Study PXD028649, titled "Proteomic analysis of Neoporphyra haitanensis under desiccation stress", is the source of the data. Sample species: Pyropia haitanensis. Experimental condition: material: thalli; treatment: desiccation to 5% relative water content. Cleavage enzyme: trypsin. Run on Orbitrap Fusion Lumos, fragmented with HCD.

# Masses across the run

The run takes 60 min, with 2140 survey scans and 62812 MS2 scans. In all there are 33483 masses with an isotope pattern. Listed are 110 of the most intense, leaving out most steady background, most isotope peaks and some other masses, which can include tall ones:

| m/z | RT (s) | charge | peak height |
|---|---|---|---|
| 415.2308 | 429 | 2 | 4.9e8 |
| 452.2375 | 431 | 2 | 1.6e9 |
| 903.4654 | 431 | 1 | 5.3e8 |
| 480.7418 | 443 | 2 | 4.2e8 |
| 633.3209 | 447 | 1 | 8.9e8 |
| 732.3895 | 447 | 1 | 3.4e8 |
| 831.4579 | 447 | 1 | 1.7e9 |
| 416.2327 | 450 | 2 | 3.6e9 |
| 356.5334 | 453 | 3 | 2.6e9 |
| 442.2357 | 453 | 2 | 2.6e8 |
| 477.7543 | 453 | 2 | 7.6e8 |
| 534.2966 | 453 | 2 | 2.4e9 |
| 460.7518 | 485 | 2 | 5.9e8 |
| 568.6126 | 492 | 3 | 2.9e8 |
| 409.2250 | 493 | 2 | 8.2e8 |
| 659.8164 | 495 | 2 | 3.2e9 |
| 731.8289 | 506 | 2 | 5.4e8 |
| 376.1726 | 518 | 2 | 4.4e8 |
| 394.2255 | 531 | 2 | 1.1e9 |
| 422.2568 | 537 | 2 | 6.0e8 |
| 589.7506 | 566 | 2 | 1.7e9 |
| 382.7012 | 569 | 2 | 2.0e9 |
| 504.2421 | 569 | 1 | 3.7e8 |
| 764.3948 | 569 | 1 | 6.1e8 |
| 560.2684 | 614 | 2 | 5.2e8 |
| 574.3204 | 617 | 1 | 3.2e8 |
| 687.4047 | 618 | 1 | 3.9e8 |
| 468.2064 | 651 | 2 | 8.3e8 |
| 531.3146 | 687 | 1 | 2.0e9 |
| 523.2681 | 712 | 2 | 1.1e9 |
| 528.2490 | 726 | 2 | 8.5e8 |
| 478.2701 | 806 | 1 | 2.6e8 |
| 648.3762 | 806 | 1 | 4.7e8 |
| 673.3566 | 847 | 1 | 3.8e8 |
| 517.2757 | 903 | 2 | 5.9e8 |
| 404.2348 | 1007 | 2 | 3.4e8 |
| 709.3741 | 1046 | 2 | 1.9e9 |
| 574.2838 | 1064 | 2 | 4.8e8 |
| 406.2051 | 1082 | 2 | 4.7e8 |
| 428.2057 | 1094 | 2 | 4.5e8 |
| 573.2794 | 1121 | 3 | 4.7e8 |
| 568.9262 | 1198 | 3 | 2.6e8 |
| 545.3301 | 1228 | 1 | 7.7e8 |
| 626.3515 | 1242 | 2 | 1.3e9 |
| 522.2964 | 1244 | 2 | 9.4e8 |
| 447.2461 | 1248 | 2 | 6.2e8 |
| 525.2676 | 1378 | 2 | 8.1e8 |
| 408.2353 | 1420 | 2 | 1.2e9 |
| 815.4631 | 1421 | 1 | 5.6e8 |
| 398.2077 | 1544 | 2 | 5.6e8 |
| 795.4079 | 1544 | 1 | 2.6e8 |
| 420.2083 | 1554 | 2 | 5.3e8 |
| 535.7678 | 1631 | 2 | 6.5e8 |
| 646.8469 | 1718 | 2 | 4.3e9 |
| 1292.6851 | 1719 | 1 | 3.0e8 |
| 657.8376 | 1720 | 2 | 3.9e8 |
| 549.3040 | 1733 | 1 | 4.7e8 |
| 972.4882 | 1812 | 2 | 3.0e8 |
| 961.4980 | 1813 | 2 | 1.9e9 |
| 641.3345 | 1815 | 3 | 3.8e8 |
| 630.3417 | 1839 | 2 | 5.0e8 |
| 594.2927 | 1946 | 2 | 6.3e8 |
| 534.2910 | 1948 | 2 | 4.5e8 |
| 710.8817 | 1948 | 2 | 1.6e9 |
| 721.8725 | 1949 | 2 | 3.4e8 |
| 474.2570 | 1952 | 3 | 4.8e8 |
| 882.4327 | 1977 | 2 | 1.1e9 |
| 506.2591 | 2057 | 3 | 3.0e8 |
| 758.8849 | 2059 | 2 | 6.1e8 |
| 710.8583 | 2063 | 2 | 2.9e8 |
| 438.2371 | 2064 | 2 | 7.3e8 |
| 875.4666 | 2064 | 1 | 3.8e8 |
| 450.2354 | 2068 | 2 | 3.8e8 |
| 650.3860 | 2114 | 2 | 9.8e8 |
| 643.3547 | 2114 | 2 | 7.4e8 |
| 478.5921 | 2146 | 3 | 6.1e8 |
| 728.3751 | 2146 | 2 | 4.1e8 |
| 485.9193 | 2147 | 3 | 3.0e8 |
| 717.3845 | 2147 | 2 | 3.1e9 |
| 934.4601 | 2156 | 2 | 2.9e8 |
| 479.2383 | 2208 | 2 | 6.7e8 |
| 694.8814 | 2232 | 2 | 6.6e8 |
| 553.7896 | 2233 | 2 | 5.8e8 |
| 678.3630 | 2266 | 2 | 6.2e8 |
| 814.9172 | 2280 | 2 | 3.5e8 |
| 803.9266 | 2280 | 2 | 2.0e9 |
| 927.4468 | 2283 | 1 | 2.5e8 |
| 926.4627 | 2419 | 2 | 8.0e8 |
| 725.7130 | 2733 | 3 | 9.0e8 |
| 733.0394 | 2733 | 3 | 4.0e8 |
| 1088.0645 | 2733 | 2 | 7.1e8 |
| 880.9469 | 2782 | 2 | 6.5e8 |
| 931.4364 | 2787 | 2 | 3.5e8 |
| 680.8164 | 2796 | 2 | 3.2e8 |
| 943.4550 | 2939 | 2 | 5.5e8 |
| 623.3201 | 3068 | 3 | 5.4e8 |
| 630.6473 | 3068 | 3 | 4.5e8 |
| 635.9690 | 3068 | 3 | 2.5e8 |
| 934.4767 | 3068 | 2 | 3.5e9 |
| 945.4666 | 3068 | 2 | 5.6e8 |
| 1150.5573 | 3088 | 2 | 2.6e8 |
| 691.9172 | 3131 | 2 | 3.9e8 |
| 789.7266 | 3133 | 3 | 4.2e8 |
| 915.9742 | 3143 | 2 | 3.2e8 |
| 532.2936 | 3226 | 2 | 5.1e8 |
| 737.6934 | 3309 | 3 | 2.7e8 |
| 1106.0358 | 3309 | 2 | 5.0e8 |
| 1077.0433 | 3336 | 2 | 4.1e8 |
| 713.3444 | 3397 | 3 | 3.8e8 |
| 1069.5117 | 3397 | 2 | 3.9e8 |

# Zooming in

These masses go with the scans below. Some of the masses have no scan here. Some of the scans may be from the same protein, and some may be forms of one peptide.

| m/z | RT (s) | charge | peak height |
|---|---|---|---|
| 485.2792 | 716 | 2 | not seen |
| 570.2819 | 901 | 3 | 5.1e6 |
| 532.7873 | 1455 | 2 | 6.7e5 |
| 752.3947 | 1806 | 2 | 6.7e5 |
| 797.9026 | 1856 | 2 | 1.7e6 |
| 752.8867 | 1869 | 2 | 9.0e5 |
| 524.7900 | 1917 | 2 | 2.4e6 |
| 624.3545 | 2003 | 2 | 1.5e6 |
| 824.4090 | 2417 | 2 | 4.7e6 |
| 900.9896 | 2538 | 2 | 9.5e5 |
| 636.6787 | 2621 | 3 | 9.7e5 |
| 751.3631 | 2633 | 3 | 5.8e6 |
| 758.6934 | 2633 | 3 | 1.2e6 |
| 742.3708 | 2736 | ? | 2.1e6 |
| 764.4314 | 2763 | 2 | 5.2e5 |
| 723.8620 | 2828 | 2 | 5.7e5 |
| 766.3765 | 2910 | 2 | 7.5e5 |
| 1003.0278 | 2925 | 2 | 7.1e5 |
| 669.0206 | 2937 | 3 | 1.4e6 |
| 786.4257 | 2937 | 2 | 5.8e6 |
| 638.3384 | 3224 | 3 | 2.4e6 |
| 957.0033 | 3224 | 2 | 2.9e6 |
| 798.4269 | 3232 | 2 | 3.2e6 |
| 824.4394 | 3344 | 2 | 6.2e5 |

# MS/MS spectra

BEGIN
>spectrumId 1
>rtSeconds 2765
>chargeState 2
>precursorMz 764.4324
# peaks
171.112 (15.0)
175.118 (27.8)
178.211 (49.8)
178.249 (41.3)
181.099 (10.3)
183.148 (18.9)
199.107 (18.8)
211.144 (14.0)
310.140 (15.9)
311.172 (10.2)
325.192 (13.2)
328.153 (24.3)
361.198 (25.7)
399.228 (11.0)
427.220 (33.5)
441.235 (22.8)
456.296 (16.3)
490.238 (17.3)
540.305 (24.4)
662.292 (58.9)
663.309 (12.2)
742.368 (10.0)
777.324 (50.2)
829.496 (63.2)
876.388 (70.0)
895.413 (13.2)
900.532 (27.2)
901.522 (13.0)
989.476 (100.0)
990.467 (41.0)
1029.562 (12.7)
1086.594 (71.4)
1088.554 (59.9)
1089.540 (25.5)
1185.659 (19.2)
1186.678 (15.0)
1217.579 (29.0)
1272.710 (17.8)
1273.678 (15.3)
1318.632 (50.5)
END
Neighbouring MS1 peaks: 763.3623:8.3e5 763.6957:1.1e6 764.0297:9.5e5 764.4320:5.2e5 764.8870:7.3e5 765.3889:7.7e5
Assignment: AALSVGEAPLYPALR, probability 0.99
Fragment matches: y10 at 1086.594, y7 at 829.496, y1 at 175.118, y8 at 900.532, y11 at 1185.659, y12 at 1272.710, y4 at 456.296, b4-H2O at 325.192, y9 at 1029.562
Likely co-fragmented peptide: LPTEVLVDGDEWR (2+, m/z 764.89): b2 at 211.144, y2 at 361.198, b4 at 441.235, y3 at 490.238, b5 at 540.305, y5 at 662.292, y7 at 876.388, y8 at 989.476, y10 at 1217.579, y11 at 1318.632

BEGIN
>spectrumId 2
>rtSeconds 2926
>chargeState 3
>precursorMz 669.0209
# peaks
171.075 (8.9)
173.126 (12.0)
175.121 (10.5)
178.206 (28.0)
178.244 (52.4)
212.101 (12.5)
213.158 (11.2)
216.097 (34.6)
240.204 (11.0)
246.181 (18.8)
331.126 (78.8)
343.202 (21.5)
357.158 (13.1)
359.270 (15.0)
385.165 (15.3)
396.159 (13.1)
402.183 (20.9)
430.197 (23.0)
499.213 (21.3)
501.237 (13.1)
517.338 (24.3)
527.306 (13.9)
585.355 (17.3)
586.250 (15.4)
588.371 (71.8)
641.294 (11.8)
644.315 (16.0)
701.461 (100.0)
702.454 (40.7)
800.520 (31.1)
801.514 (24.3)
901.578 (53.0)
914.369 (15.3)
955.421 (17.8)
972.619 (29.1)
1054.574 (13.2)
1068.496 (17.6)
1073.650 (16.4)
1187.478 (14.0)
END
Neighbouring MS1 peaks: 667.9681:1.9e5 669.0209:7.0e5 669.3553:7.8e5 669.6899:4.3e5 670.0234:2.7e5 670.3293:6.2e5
Assignment: TNDVAGDGTTTATVLASAIVK, probability 0.99
Fragment matches: y7 at 701.461, b3 at 331.126, y6 at 588.371, y9 at 901.578, b2 at 216.097, y8 at 800.520, y10 at 972.619, y5 at 517.338, b4 at 430.197, LASA internal at 343.202, y2 at 246.181, y11 at 1073.650, b10-H2O at 914.369, y3 at 359.270, b5 at 501.237

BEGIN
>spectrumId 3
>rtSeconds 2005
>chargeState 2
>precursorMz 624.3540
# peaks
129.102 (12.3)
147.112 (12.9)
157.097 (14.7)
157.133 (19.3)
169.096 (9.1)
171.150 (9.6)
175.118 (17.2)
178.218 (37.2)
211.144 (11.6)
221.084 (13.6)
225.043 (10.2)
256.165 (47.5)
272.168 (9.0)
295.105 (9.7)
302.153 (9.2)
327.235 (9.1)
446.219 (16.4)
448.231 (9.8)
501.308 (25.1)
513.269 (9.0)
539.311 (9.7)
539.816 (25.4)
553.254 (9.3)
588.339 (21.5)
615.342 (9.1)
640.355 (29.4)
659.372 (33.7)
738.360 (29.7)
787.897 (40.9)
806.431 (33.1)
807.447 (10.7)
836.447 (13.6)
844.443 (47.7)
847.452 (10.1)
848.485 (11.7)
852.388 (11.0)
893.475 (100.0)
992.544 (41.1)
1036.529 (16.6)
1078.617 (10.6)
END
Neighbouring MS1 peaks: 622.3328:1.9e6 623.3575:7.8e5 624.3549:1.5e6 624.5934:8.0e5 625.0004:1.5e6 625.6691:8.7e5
Assignment: VGVVSFASPSAVK, probability 0.99
Fragment matches: y9 at 893.475, b9 at 844.443, b3 at 256.165, y10 at 992.544, y7 at 659.372, y8 at 806.431, y5 at 501.308, y6 at 588.339, b2 at 157.097, y1 at 147.112, a2 at 129.102, precursor-H2O++ at 615.342

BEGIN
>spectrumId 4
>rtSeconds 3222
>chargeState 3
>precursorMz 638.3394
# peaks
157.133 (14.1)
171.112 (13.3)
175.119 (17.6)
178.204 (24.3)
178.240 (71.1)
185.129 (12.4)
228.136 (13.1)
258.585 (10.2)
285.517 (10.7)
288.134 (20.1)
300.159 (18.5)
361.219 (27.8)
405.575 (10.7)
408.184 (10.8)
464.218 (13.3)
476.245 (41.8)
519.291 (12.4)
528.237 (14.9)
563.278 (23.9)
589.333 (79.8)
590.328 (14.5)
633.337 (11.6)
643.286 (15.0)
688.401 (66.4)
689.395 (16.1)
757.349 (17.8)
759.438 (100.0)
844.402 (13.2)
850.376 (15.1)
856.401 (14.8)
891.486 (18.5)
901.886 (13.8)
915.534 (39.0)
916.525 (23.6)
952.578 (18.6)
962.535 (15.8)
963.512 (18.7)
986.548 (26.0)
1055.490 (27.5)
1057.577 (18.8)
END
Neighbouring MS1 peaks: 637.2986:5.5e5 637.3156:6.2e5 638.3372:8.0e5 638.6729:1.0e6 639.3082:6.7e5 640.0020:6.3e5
Assignment: LADVEDGGVAAGVAVLDSVR, probability 0.99
Fragment matches: y7 at 759.438, y5 at 589.333, y6 at 688.401, y4 at 476.245, y9 at 915.534, y3 at 361.219, b12 at 1055.490, y10 at 986.548, b3 at 300.159, b8 at 757.349, y1 at 175.119, b6 at 643.286, b9 at 856.401, a2 at 157.133, VA internal at 171.112, GVA internal at 228.136, b2 at 185.129

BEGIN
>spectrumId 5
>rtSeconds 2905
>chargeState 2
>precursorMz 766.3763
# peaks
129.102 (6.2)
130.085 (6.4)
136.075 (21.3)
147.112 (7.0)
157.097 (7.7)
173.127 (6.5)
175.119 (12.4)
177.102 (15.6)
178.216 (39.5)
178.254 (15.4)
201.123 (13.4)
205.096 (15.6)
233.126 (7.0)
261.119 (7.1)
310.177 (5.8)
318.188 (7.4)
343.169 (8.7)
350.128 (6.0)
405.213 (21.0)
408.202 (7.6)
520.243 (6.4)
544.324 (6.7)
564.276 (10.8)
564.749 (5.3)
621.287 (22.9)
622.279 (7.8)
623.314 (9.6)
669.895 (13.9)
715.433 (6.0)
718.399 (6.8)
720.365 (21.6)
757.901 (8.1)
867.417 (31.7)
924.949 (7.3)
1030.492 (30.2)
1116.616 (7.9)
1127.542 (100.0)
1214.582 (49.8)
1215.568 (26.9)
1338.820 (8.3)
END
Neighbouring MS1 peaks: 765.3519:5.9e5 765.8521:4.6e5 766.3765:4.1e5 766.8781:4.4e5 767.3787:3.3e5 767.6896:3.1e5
Assignment: GFISPYFVTDTER, probability 0.99
Fragment matches: b10 at 1127.542, y10 at 1214.582, y7 at 867.417, y8 at 1030.492, y5 at 621.287, y6 at 720.365, imm. Y at 136.075, b4 at 405.213, a2 at 177.102, b2 at 205.096, IS internal at 201.123, y1 at 175.119, y9++ at 564.276, b3 at 318.188, y4 at 520.243

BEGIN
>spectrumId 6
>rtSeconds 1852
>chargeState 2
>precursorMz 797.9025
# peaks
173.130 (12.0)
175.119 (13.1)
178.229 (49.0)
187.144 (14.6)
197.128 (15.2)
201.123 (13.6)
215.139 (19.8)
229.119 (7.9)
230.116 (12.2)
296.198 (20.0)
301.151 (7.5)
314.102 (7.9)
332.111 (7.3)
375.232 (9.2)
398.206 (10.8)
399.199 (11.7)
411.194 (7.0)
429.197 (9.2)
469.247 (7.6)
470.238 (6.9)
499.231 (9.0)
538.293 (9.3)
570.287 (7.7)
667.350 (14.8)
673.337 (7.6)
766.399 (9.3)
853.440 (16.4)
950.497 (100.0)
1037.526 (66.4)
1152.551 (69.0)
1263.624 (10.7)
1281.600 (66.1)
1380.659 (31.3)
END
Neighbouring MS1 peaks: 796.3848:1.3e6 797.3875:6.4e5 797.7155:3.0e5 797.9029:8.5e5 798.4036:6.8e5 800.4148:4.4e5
Assignment: LTVEDSPSVEYVTR, probability 0.99
Fragment matches: y8 at 950.497, y10 at 1152.551, y9 at 1037.526, y11 at 1281.600, y12 at 1380.659, b3-H2O at 296.198, b2 at 215.139, y7 at 853.440, b2-H2O at 197.128, y5 at 667.350, a2 at 187.144, TV internal at 201.123, y1 at 175.119, TV-CO internal at 173.130, y4 at 538.293, y6 at 766.399, y3 at 375.232, VE internal at 229.119, EDS internal at 332.111

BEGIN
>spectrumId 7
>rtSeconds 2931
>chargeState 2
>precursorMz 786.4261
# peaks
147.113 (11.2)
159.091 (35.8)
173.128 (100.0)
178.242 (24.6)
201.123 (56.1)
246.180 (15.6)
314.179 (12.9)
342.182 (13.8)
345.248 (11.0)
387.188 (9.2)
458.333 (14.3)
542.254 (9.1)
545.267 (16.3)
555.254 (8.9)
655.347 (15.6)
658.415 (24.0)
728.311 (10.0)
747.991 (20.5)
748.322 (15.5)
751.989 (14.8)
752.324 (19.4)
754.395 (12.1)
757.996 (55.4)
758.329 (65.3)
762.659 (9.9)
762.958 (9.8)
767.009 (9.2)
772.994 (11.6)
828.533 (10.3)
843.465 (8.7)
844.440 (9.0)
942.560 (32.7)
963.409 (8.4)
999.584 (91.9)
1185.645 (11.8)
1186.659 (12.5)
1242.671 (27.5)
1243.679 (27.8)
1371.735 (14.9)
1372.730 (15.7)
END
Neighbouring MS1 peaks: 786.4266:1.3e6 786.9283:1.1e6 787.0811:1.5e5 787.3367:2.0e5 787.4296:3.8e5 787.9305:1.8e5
Assignment: TVEGWGGGGIAEIVVK, probability 0.99
Fragment matches: a2 at 173.128, y11 at 999.584, b2 at 201.123, imm. W at 159.091, y10 at 942.560, y13 iso1 at 1243.679, y13 at 1242.671, y6 at 658.415, y14 iso1 at 1372.730, y2 at 246.180, y14 at 1371.735, y4 at 458.333, y12 at 1185.645, y1 at 147.113, y3 at 345.248, y8 at 828.533, b4 at 387.188, b5-H2O at 555.254

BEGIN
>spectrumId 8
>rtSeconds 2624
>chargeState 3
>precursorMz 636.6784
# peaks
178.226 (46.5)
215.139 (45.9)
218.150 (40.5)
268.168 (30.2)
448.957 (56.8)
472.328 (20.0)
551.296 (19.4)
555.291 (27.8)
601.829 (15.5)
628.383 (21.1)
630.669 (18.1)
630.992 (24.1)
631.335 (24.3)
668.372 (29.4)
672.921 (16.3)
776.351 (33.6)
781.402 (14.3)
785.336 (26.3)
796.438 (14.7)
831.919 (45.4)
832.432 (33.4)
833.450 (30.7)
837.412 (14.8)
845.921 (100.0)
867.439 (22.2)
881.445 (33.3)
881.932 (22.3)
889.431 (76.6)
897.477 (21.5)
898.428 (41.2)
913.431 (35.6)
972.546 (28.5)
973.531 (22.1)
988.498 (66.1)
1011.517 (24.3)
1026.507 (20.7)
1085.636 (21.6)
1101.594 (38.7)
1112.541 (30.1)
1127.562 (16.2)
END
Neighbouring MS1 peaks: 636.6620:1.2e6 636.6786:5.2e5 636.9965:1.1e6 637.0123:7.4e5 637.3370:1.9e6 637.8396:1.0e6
Assignment: EISLENHIENTGVALIR, probability 0.90
Fragment matches: a2 at 215.139, y15++ at 833.450, y9 at 972.546, precursor-NH3+++ at 630.992, y10 at 1085.636, y4 at 472.328, precursor-H2O+++ at 630.669

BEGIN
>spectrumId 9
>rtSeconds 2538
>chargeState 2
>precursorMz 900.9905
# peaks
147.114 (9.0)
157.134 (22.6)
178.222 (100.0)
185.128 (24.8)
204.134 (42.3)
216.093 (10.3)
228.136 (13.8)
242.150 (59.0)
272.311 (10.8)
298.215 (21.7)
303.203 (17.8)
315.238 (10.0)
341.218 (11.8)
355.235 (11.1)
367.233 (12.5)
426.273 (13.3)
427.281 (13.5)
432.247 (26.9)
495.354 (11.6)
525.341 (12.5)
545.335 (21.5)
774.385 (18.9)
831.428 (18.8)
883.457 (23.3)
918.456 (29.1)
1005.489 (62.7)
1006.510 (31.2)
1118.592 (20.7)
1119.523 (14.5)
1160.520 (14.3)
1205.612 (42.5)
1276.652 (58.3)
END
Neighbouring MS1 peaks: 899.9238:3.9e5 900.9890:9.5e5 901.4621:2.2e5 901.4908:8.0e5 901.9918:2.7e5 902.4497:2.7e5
Assignment: AIIQVASLSSGNDIEVGK, probability 0.99
Fragment matches: y10 at 1005.489, IQ internal at 242.150, y13 at 1276.652, y12 at 1205.612, y2 at 204.134, y9 at 918.456, y4 at 432.247, b2 at 185.128, a2 at 157.134, b3 at 298.215, y5 at 545.335, y7 at 774.385, y8 at 831.428, y3 at 303.203, QV internal at 228.136, b4 at 426.273, b5 at 525.341, IQV internal at 341.218, IIQ internal at 355.235, y1 at 147.114

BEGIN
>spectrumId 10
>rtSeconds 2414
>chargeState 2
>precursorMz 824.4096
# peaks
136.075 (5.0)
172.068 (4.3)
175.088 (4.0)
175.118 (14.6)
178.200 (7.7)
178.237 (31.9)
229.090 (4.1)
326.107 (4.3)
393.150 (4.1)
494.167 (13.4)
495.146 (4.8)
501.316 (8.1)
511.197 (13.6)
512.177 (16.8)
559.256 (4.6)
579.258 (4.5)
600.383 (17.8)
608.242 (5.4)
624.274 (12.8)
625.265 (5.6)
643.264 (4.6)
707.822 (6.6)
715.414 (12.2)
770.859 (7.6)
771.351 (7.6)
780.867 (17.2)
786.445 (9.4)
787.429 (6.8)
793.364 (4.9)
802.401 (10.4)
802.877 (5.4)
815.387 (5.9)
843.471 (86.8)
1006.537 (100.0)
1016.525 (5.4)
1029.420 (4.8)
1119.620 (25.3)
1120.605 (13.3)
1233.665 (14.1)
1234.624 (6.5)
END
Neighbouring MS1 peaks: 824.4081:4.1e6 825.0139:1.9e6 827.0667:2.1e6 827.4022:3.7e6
Assignment: EGGGNNLYGADVAAALR, probability 0.99
Fragment matches: y10 at 1006.537, y9 at 843.471, y11 at 1119.620, y6 at 600.383, b6-NH3 at 512.177, y1 at 175.118, y12 at 1233.665, b6-H2O at 511.197, b7-H2O at 624.274, y7 at 715.414, y8 at 786.445, y5 at 501.316, b7-NH3 at 625.265, imm. Y at 136.075

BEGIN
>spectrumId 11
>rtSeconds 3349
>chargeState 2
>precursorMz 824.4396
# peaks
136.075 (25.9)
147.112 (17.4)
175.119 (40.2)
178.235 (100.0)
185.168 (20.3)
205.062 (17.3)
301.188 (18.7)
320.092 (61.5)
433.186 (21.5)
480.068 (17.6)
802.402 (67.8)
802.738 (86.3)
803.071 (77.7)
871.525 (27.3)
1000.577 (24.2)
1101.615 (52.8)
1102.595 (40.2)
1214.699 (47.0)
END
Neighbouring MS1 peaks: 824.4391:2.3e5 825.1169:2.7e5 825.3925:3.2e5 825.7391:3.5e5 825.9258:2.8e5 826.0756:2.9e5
Assignment: GM(ox)DILTEAVSVTLGPK selected as M+1, probability 0.99
Fragment matches: b3 at 320.092, y11 at 1101.615, y12 at 1214.699, y9 at 871.525, y10 at 1000.577, y3 at 301.188, y1 at 147.112, b2 at 205.062

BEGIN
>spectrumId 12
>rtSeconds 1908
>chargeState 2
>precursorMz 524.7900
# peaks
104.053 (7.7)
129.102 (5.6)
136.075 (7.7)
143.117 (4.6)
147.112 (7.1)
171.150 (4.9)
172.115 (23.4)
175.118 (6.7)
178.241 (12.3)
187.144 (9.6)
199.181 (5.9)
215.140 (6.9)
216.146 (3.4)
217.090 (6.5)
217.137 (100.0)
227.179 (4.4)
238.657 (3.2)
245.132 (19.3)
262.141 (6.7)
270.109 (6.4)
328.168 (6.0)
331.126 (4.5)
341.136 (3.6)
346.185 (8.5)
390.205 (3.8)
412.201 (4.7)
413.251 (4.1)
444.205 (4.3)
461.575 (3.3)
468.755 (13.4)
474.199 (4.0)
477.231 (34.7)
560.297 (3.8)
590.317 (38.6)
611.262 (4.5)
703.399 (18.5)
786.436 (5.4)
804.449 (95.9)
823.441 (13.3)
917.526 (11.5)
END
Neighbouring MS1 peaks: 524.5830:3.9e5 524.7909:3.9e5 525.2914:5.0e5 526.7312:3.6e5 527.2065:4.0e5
Assignment: MITILSQDK, probability 0.99
Fragment matches: a2 at 217.137, y7 at 804.449, y5 at 590.317, y4 at 477.231, b2 at 245.132, y6 at 703.399, y8 at 917.526, IT-CO internal at 187.144, b3 at 346.185, imm. M at 104.053, y1 at 147.112, IT internal at 215.140, y2 at 262.141, b3-H2O at 328.168, y1-H2O at 129.102, y7-H2O at 786.436, SQD internal at 331.126, y3 at 390.205

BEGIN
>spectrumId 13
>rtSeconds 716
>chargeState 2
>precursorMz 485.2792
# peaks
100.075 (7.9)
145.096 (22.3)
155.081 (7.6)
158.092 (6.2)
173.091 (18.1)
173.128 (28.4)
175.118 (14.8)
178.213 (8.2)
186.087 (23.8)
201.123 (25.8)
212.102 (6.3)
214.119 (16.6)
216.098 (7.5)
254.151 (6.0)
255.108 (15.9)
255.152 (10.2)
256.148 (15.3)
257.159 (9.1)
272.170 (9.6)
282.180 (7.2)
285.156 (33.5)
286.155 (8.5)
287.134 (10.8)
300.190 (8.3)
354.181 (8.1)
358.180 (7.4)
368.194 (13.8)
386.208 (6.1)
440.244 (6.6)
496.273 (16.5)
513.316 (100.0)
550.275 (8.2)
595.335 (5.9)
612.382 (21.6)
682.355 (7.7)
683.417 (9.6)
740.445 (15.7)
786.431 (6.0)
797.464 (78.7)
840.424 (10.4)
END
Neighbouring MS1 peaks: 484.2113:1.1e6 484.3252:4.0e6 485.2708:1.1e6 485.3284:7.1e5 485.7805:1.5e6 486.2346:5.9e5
Assignment: ATGGAVPLQR, probability 0.99
Fragment matches: y4 at 513.316, y8 at 797.464, GGAV internal at 285.156, GGA internal at 186.087, a2 at 145.096, y5 at 612.382, b2 at 173.091, y7 at 740.445, y1 at 175.118, b4 at 287.134, y6 at 683.417, y2-NH3 at 286.155, b2-H2O at 155.081, TGG internal at 216.098, b3-H2O at 212.102, y1-NH3 at 158.092

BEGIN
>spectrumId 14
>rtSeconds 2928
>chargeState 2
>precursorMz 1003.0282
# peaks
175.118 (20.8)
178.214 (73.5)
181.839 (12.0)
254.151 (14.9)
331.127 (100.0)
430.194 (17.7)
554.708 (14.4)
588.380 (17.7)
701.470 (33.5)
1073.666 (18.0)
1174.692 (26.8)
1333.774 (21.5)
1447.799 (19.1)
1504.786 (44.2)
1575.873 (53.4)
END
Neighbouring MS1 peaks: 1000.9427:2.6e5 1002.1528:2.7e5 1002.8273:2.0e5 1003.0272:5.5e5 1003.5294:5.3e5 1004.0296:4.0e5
Same neutral mass as scan 2, at another charge and at about the same time. The peaks in common include that scan's b3, b4, y6, y7 and y11.
Assignment: TNDVAGDGTTTATVLASAIVK, probability 0.90
Fragment matches: b3 at 331.127, y17 at 1575.873, y7 at 701.470, y12 at 1174.692, y15 at 1447.799, y11 at 1073.666, b4 at 430.194, y6 at 588.380

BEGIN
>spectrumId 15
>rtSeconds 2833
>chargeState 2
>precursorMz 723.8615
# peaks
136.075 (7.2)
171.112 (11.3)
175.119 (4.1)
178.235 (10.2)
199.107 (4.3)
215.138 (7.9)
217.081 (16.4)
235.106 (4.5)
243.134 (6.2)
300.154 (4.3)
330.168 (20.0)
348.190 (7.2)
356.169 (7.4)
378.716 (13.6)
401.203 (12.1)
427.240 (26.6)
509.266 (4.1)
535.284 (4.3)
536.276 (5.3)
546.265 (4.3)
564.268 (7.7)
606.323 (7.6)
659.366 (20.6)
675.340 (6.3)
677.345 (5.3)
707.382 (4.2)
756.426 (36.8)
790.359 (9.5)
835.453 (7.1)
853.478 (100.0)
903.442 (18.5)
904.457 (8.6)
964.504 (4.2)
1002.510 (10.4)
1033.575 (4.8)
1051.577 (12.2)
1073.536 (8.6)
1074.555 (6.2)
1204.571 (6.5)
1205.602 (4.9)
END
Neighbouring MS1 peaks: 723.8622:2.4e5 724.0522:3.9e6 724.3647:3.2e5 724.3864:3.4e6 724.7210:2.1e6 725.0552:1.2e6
Assignment: ELMAVLDEEELR, probability 0.98
Fragment matches: y7 at 903.442, y8 at 1002.510, y6 at 790.359, a2 at 215.138, b2 at 243.134, y1 at 175.119

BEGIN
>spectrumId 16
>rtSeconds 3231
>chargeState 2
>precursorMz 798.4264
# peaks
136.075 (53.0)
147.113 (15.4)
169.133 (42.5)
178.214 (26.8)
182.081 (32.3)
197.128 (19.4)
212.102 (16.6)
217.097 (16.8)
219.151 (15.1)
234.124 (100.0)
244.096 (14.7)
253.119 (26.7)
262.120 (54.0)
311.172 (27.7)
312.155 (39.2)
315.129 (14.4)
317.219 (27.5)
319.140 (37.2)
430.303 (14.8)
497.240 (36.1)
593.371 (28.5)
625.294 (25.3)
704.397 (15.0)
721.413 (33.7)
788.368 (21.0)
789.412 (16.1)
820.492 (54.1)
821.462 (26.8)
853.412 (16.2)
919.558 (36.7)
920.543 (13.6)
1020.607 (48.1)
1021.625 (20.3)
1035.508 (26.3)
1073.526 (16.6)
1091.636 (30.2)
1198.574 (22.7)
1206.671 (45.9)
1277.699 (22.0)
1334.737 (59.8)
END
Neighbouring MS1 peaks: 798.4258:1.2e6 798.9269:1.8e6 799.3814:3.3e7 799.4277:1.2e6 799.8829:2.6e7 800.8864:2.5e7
Assignment: NFGADATVVQYLGLK, probability 0.99
Fragment matches: a2 at 234.124, y13 at 1334.737, y7 at 820.492, b2 at 262.120, imm. Y at 136.075, y9 at 1020.607, y11 at 1206.671, b3 at 319.140, y8 at 919.558, y6 at 721.413, y10 at 1091.636, y5 at 593.371, y3 at 317.219, y12 at 1277.699, precursor-H2O++ at 789.412, y1 at 147.113, y6-NH3 at 704.397, y4 at 430.303, GADA internal at 315.129

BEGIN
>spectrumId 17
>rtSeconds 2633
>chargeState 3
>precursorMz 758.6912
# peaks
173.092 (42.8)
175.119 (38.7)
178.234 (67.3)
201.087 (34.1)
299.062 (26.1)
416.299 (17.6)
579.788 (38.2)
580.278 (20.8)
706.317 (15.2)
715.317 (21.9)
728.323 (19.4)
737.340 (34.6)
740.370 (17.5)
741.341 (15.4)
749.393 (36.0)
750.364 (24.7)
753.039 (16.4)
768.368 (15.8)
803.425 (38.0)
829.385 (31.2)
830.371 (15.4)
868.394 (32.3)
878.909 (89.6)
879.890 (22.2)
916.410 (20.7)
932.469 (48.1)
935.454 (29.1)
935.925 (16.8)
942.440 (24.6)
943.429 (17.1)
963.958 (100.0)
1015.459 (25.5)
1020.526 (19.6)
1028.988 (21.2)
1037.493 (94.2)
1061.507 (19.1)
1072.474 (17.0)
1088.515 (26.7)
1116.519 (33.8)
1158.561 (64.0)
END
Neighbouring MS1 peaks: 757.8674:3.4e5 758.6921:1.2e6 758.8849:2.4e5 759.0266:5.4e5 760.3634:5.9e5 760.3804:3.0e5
Assignment: AEFGIVNDFTPEEEEEIKR and a sodium ion in place of a proton (+21.982 Da), position not fixed by the fragments, probability 0.90
Fragment matches: y16++ at 963.958, y17++ at 1037.493, y14++ at 878.909, y9 at 1158.561, y7 at 932.469, a2 at 173.092, y1 at 175.119, y9++ at 579.788, y6 at 803.425, b2 at 201.087, b10 at 1116.519, b8 at 868.394, y13++ at 829.385, y15++ at 935.454, b9 at 1015.459, y17-NH3++ at 1028.988, y8 at 1061.507, y3 at 416.299

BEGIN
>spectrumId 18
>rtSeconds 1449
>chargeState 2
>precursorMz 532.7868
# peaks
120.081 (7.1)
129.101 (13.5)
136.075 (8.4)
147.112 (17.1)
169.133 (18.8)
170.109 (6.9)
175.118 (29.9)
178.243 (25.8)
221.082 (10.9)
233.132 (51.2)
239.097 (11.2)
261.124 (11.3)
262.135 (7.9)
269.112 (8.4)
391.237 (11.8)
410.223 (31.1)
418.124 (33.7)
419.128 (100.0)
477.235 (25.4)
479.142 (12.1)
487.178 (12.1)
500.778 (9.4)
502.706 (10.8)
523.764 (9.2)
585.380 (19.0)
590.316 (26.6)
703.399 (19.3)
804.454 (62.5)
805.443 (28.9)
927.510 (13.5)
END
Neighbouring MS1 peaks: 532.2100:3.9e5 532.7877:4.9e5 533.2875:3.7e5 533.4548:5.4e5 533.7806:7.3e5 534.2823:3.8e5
Compared with scan 12, the neutral mass is about 15.99 Da heavier. The peaks in common include that scan's y1, y2, y4, y5, y6 and y7. Moved by the same mass: scan 12's b2 to 261.124.
Assignment: M(ox)ITILSQDK, probability 0.99
Fragment matches: y7 at 804.454, a2 at 233.132, y5 at 590.316, y4 at 477.235, y6 at 703.399, y1 at 147.112, y1-H2O at 129.101, b2 at 261.124, y2 at 262.135

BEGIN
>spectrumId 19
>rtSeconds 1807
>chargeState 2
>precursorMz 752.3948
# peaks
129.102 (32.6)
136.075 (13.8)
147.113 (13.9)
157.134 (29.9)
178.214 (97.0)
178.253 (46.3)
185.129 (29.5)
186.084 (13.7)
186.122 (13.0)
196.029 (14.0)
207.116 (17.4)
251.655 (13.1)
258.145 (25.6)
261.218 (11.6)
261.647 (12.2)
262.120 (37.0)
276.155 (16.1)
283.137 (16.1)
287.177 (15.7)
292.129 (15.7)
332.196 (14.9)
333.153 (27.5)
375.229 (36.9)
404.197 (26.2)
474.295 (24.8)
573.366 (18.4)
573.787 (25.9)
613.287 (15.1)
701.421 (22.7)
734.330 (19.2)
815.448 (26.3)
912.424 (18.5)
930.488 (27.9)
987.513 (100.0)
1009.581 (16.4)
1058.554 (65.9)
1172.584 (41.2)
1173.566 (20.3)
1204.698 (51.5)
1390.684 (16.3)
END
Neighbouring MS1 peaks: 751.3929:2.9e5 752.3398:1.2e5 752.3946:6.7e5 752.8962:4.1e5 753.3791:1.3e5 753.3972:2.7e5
Assignment: IAFNAGDNGAVVVEK, probability 0.99
Fragment matches: y10 at 987.513, y11 at 1058.554, y12 at 1172.584, FN internal at 262.120, y3 at 375.229, y1-H2O at 129.102, a2 at 157.134, b2 at 185.129, y9 at 930.488, y8 at 815.448, y2-H2O at 258.145, y4 at 474.295, y7 at 701.421, y5 at 573.366, y14 at 1390.684, y2 at 276.155, b3 at 332.196, y1 at 147.113

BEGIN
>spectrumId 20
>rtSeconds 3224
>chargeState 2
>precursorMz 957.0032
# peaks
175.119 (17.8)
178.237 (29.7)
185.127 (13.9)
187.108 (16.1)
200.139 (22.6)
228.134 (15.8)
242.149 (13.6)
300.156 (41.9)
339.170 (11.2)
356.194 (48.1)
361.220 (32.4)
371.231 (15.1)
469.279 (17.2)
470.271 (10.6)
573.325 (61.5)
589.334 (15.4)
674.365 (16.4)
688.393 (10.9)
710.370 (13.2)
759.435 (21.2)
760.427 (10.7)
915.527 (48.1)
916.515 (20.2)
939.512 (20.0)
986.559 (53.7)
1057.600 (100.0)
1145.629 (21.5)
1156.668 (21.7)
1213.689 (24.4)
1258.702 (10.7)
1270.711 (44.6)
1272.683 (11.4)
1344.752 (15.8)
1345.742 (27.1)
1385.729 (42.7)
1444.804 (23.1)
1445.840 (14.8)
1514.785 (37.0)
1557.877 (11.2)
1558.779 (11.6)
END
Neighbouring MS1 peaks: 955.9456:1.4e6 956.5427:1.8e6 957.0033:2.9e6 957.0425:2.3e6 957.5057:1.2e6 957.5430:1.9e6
Same neutral mass as scan 4, at another charge and at about the same time. The peaks in common include that scan's b3, y1, y3, y5, y6, y7, y9 and y10.
Assignment: LADVEDGGVAAGVAVLDSVR, probability 0.99
Fragment matches: y11 at 1057.600, y10 at 986.559, y9 at 915.527, y14 at 1270.711, y15 at 1385.729, b3 at 300.156, y16 at 1514.785, y3 at 361.220, y13 at 1213.689, y12 at 1156.668, y7 at 759.435, y1 at 175.119, SV internal at 187.108, GVA internal at 228.134, y5 at 589.334, b2 at 185.127, VAA internal at 242.149, y6 at 688.393

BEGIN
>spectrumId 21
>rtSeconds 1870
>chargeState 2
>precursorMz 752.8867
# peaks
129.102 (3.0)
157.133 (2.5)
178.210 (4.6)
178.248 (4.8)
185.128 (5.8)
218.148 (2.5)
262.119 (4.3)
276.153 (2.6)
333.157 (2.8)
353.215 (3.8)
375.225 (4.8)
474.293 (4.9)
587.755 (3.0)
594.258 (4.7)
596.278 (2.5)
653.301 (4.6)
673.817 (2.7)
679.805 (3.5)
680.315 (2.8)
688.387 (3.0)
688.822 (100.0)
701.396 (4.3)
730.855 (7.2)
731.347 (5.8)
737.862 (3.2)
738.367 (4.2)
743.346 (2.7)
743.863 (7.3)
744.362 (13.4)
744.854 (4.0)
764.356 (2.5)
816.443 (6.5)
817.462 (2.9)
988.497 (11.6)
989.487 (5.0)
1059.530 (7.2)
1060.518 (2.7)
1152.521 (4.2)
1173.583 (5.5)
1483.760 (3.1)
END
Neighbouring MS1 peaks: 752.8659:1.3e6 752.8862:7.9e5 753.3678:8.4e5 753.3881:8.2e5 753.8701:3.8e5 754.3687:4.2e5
Relative to scan 19, this peptide measures about 0.98 Da heavier. The peaks in common include that scan's b2, y2, y3 and y4. Shifted by that mass: that scan's y8 to 816.443, y10 to 988.497, y11 to 1059.530, y12 to 1173.583.
Assignment: IAFNAGDN(deam)GAVVVEK, probability 0.90
Fragment matches: precursor-NH3++ at 744.362, y10 at 988.497, y11 at 1059.530, y8 at 816.443, b2 at 185.128, y12 at 1173.583, y4 at 474.293, y3 at 375.225, y1-H2O at 129.102, AFN internal at 333.157, y2 at 276.153, a2 at 157.133

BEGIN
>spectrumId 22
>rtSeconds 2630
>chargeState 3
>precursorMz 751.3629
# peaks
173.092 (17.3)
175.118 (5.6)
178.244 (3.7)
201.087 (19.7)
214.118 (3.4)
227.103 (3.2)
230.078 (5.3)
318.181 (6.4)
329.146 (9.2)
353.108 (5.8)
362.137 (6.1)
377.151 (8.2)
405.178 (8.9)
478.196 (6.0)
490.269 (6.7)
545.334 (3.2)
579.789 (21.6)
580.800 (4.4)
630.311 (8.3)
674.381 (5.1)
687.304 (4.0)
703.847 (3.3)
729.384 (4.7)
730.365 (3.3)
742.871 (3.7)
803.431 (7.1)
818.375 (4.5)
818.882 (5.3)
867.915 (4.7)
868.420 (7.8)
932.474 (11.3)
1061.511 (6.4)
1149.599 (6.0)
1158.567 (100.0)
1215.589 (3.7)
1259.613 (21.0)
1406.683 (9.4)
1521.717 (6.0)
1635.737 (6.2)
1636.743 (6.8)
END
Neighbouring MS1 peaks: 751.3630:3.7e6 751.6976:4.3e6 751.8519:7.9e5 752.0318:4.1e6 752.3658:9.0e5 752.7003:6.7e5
Relative to scan 17, this peptide measures about 21.98 Da lighter. Shared peaks include that scan's b2, y1, y6, y7, y8, y9 and y9++. Shifted by that mass, divided by the ion's charge: that scan's y13++ to 818.375, y14++ to 867.915.
Assignment: AEFGIVNDFTPEEEEEIKR, probability 0.99
Fragment matches: y9 at 1158.567, y9++ at 579.789, y10 at 1259.613, b2 at 201.087, a2 at 173.092, y7 at 932.474, y11 at 1406.683, VND internal at 329.146, b4 at 405.178, y10++ at 630.311, y14++ iso1 at 868.420, y6 at 803.431, y13 iso1 at 1636.743, FGI internal at 318.181, y8 at 1061.511, y13 at 1635.737, NDFT internal at 478.196, y12 at 1521.717, y1 at 175.118, ND internal at 230.078, y13++ iso1 at 818.882, y5 at 674.381, y14++ at 867.915, y13++ at 818.375, VN internal at 214.118, y11++ at 703.847, PE internal at 227.103, y4 at 545.334

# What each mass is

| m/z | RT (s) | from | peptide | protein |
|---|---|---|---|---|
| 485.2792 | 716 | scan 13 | ATGGAVPLQR | Uncharacterized protein (A0ACC3BKQ0) |
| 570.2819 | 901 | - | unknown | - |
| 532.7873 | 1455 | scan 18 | M(ox)ITILSQDK | Uncharacterized protein (A0ACC3C422) |
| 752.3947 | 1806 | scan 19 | IAFNAGDNGAVVVEK | a variant or close relative of groEL |
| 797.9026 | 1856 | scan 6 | LTVEDSPSVEYVTR | Uncharacterized protein (A0ACC3C9E3) |
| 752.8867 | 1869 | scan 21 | IAFNAGDN(deam)GAVVVEK | a variant or close relative of groEL |
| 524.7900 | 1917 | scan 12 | MITILSQDK | Uncharacterized protein (A0ACC3C422) |
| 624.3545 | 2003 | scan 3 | VGVVSFASPSAVK | Uncharacterized protein (A0ACC3CBP0) |
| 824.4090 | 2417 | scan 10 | EGGGNNLYGADVAAALR | Uncharacterized protein (A0ACC3BKQ0) |
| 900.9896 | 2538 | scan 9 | AIIQVASLSSGNDIEVGK | groEL |
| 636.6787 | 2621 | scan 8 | EISLENHIENTGVALIR | groEL |
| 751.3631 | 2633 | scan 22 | AEFGIVNDFTPEEEEEIKR | Uncharacterized protein (A0ACC3C422) |
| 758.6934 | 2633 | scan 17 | AEFGIVNDFTPEEEEEIKR plus a sodium ion in place of a proton (+21.982 Da), site not determined | Uncharacterized protein (A0ACC3C422) |
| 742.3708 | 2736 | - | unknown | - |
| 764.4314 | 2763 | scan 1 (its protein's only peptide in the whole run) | AALSVGEAPLYPALR | Uncharacterized protein (A0ACC3BW08) (rests on one peptide) |
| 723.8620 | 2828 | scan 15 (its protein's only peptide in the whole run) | ELMAVLDEEELR | Uncharacterized protein (A0ACC3BVL5) (rests on one peptide) |
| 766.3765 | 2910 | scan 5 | GFISPYFVTDTER | groEL |
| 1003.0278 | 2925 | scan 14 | TNDVAGDGTTTATVLASAIVK | groEL |
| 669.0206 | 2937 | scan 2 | TNDVAGDGTTTATVLASAIVK | groEL |
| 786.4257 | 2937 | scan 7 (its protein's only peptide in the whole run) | TVEGWGGGGIAEIVVK | Uncharacterized protein (A0ACC3BJF1) (rests on one peptide) |
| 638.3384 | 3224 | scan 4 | LADVEDGGVAAGVAVLDSVR | Uncharacterized protein (A0ACC3BKQ0) |
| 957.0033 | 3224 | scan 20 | LADVEDGGVAAGVAVLDSVR | Uncharacterized protein (A0ACC3BKQ0) |
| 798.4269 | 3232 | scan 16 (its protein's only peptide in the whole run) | NFGADATVVQYLGLK | Uncharacterized protein (A0ACC3BSH6) (rests on one peptide) |
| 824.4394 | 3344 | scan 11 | GM(ox)DILTEAVSVTLGPK selected as M+1 | groEL |

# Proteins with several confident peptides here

- Scans 2, 5, 8, 9, 11, 14, 19 and 21: 6 peptides of Chaperonin GroEL, chloroplastic (groEL, Q1XDD8, Pyropia yezoensis) or of its close relatives.
- Scans 4, 10, 13 and 20: 3 peptides of Uncharacterized protein (I4F81_001145, A0ACC3BKQ0, Pyropia yezoensis). These scans cover residues 270-279, 434-450 and 518-537 of its 540 residues.
- Scans 12, 17, 18 and 22: 2 peptides of Uncharacterized protein (I4F81_007402, A0ACC3C422, Pyropia yezoensis). These scans cover residues 119-127 and 242-260 of its 268 residues.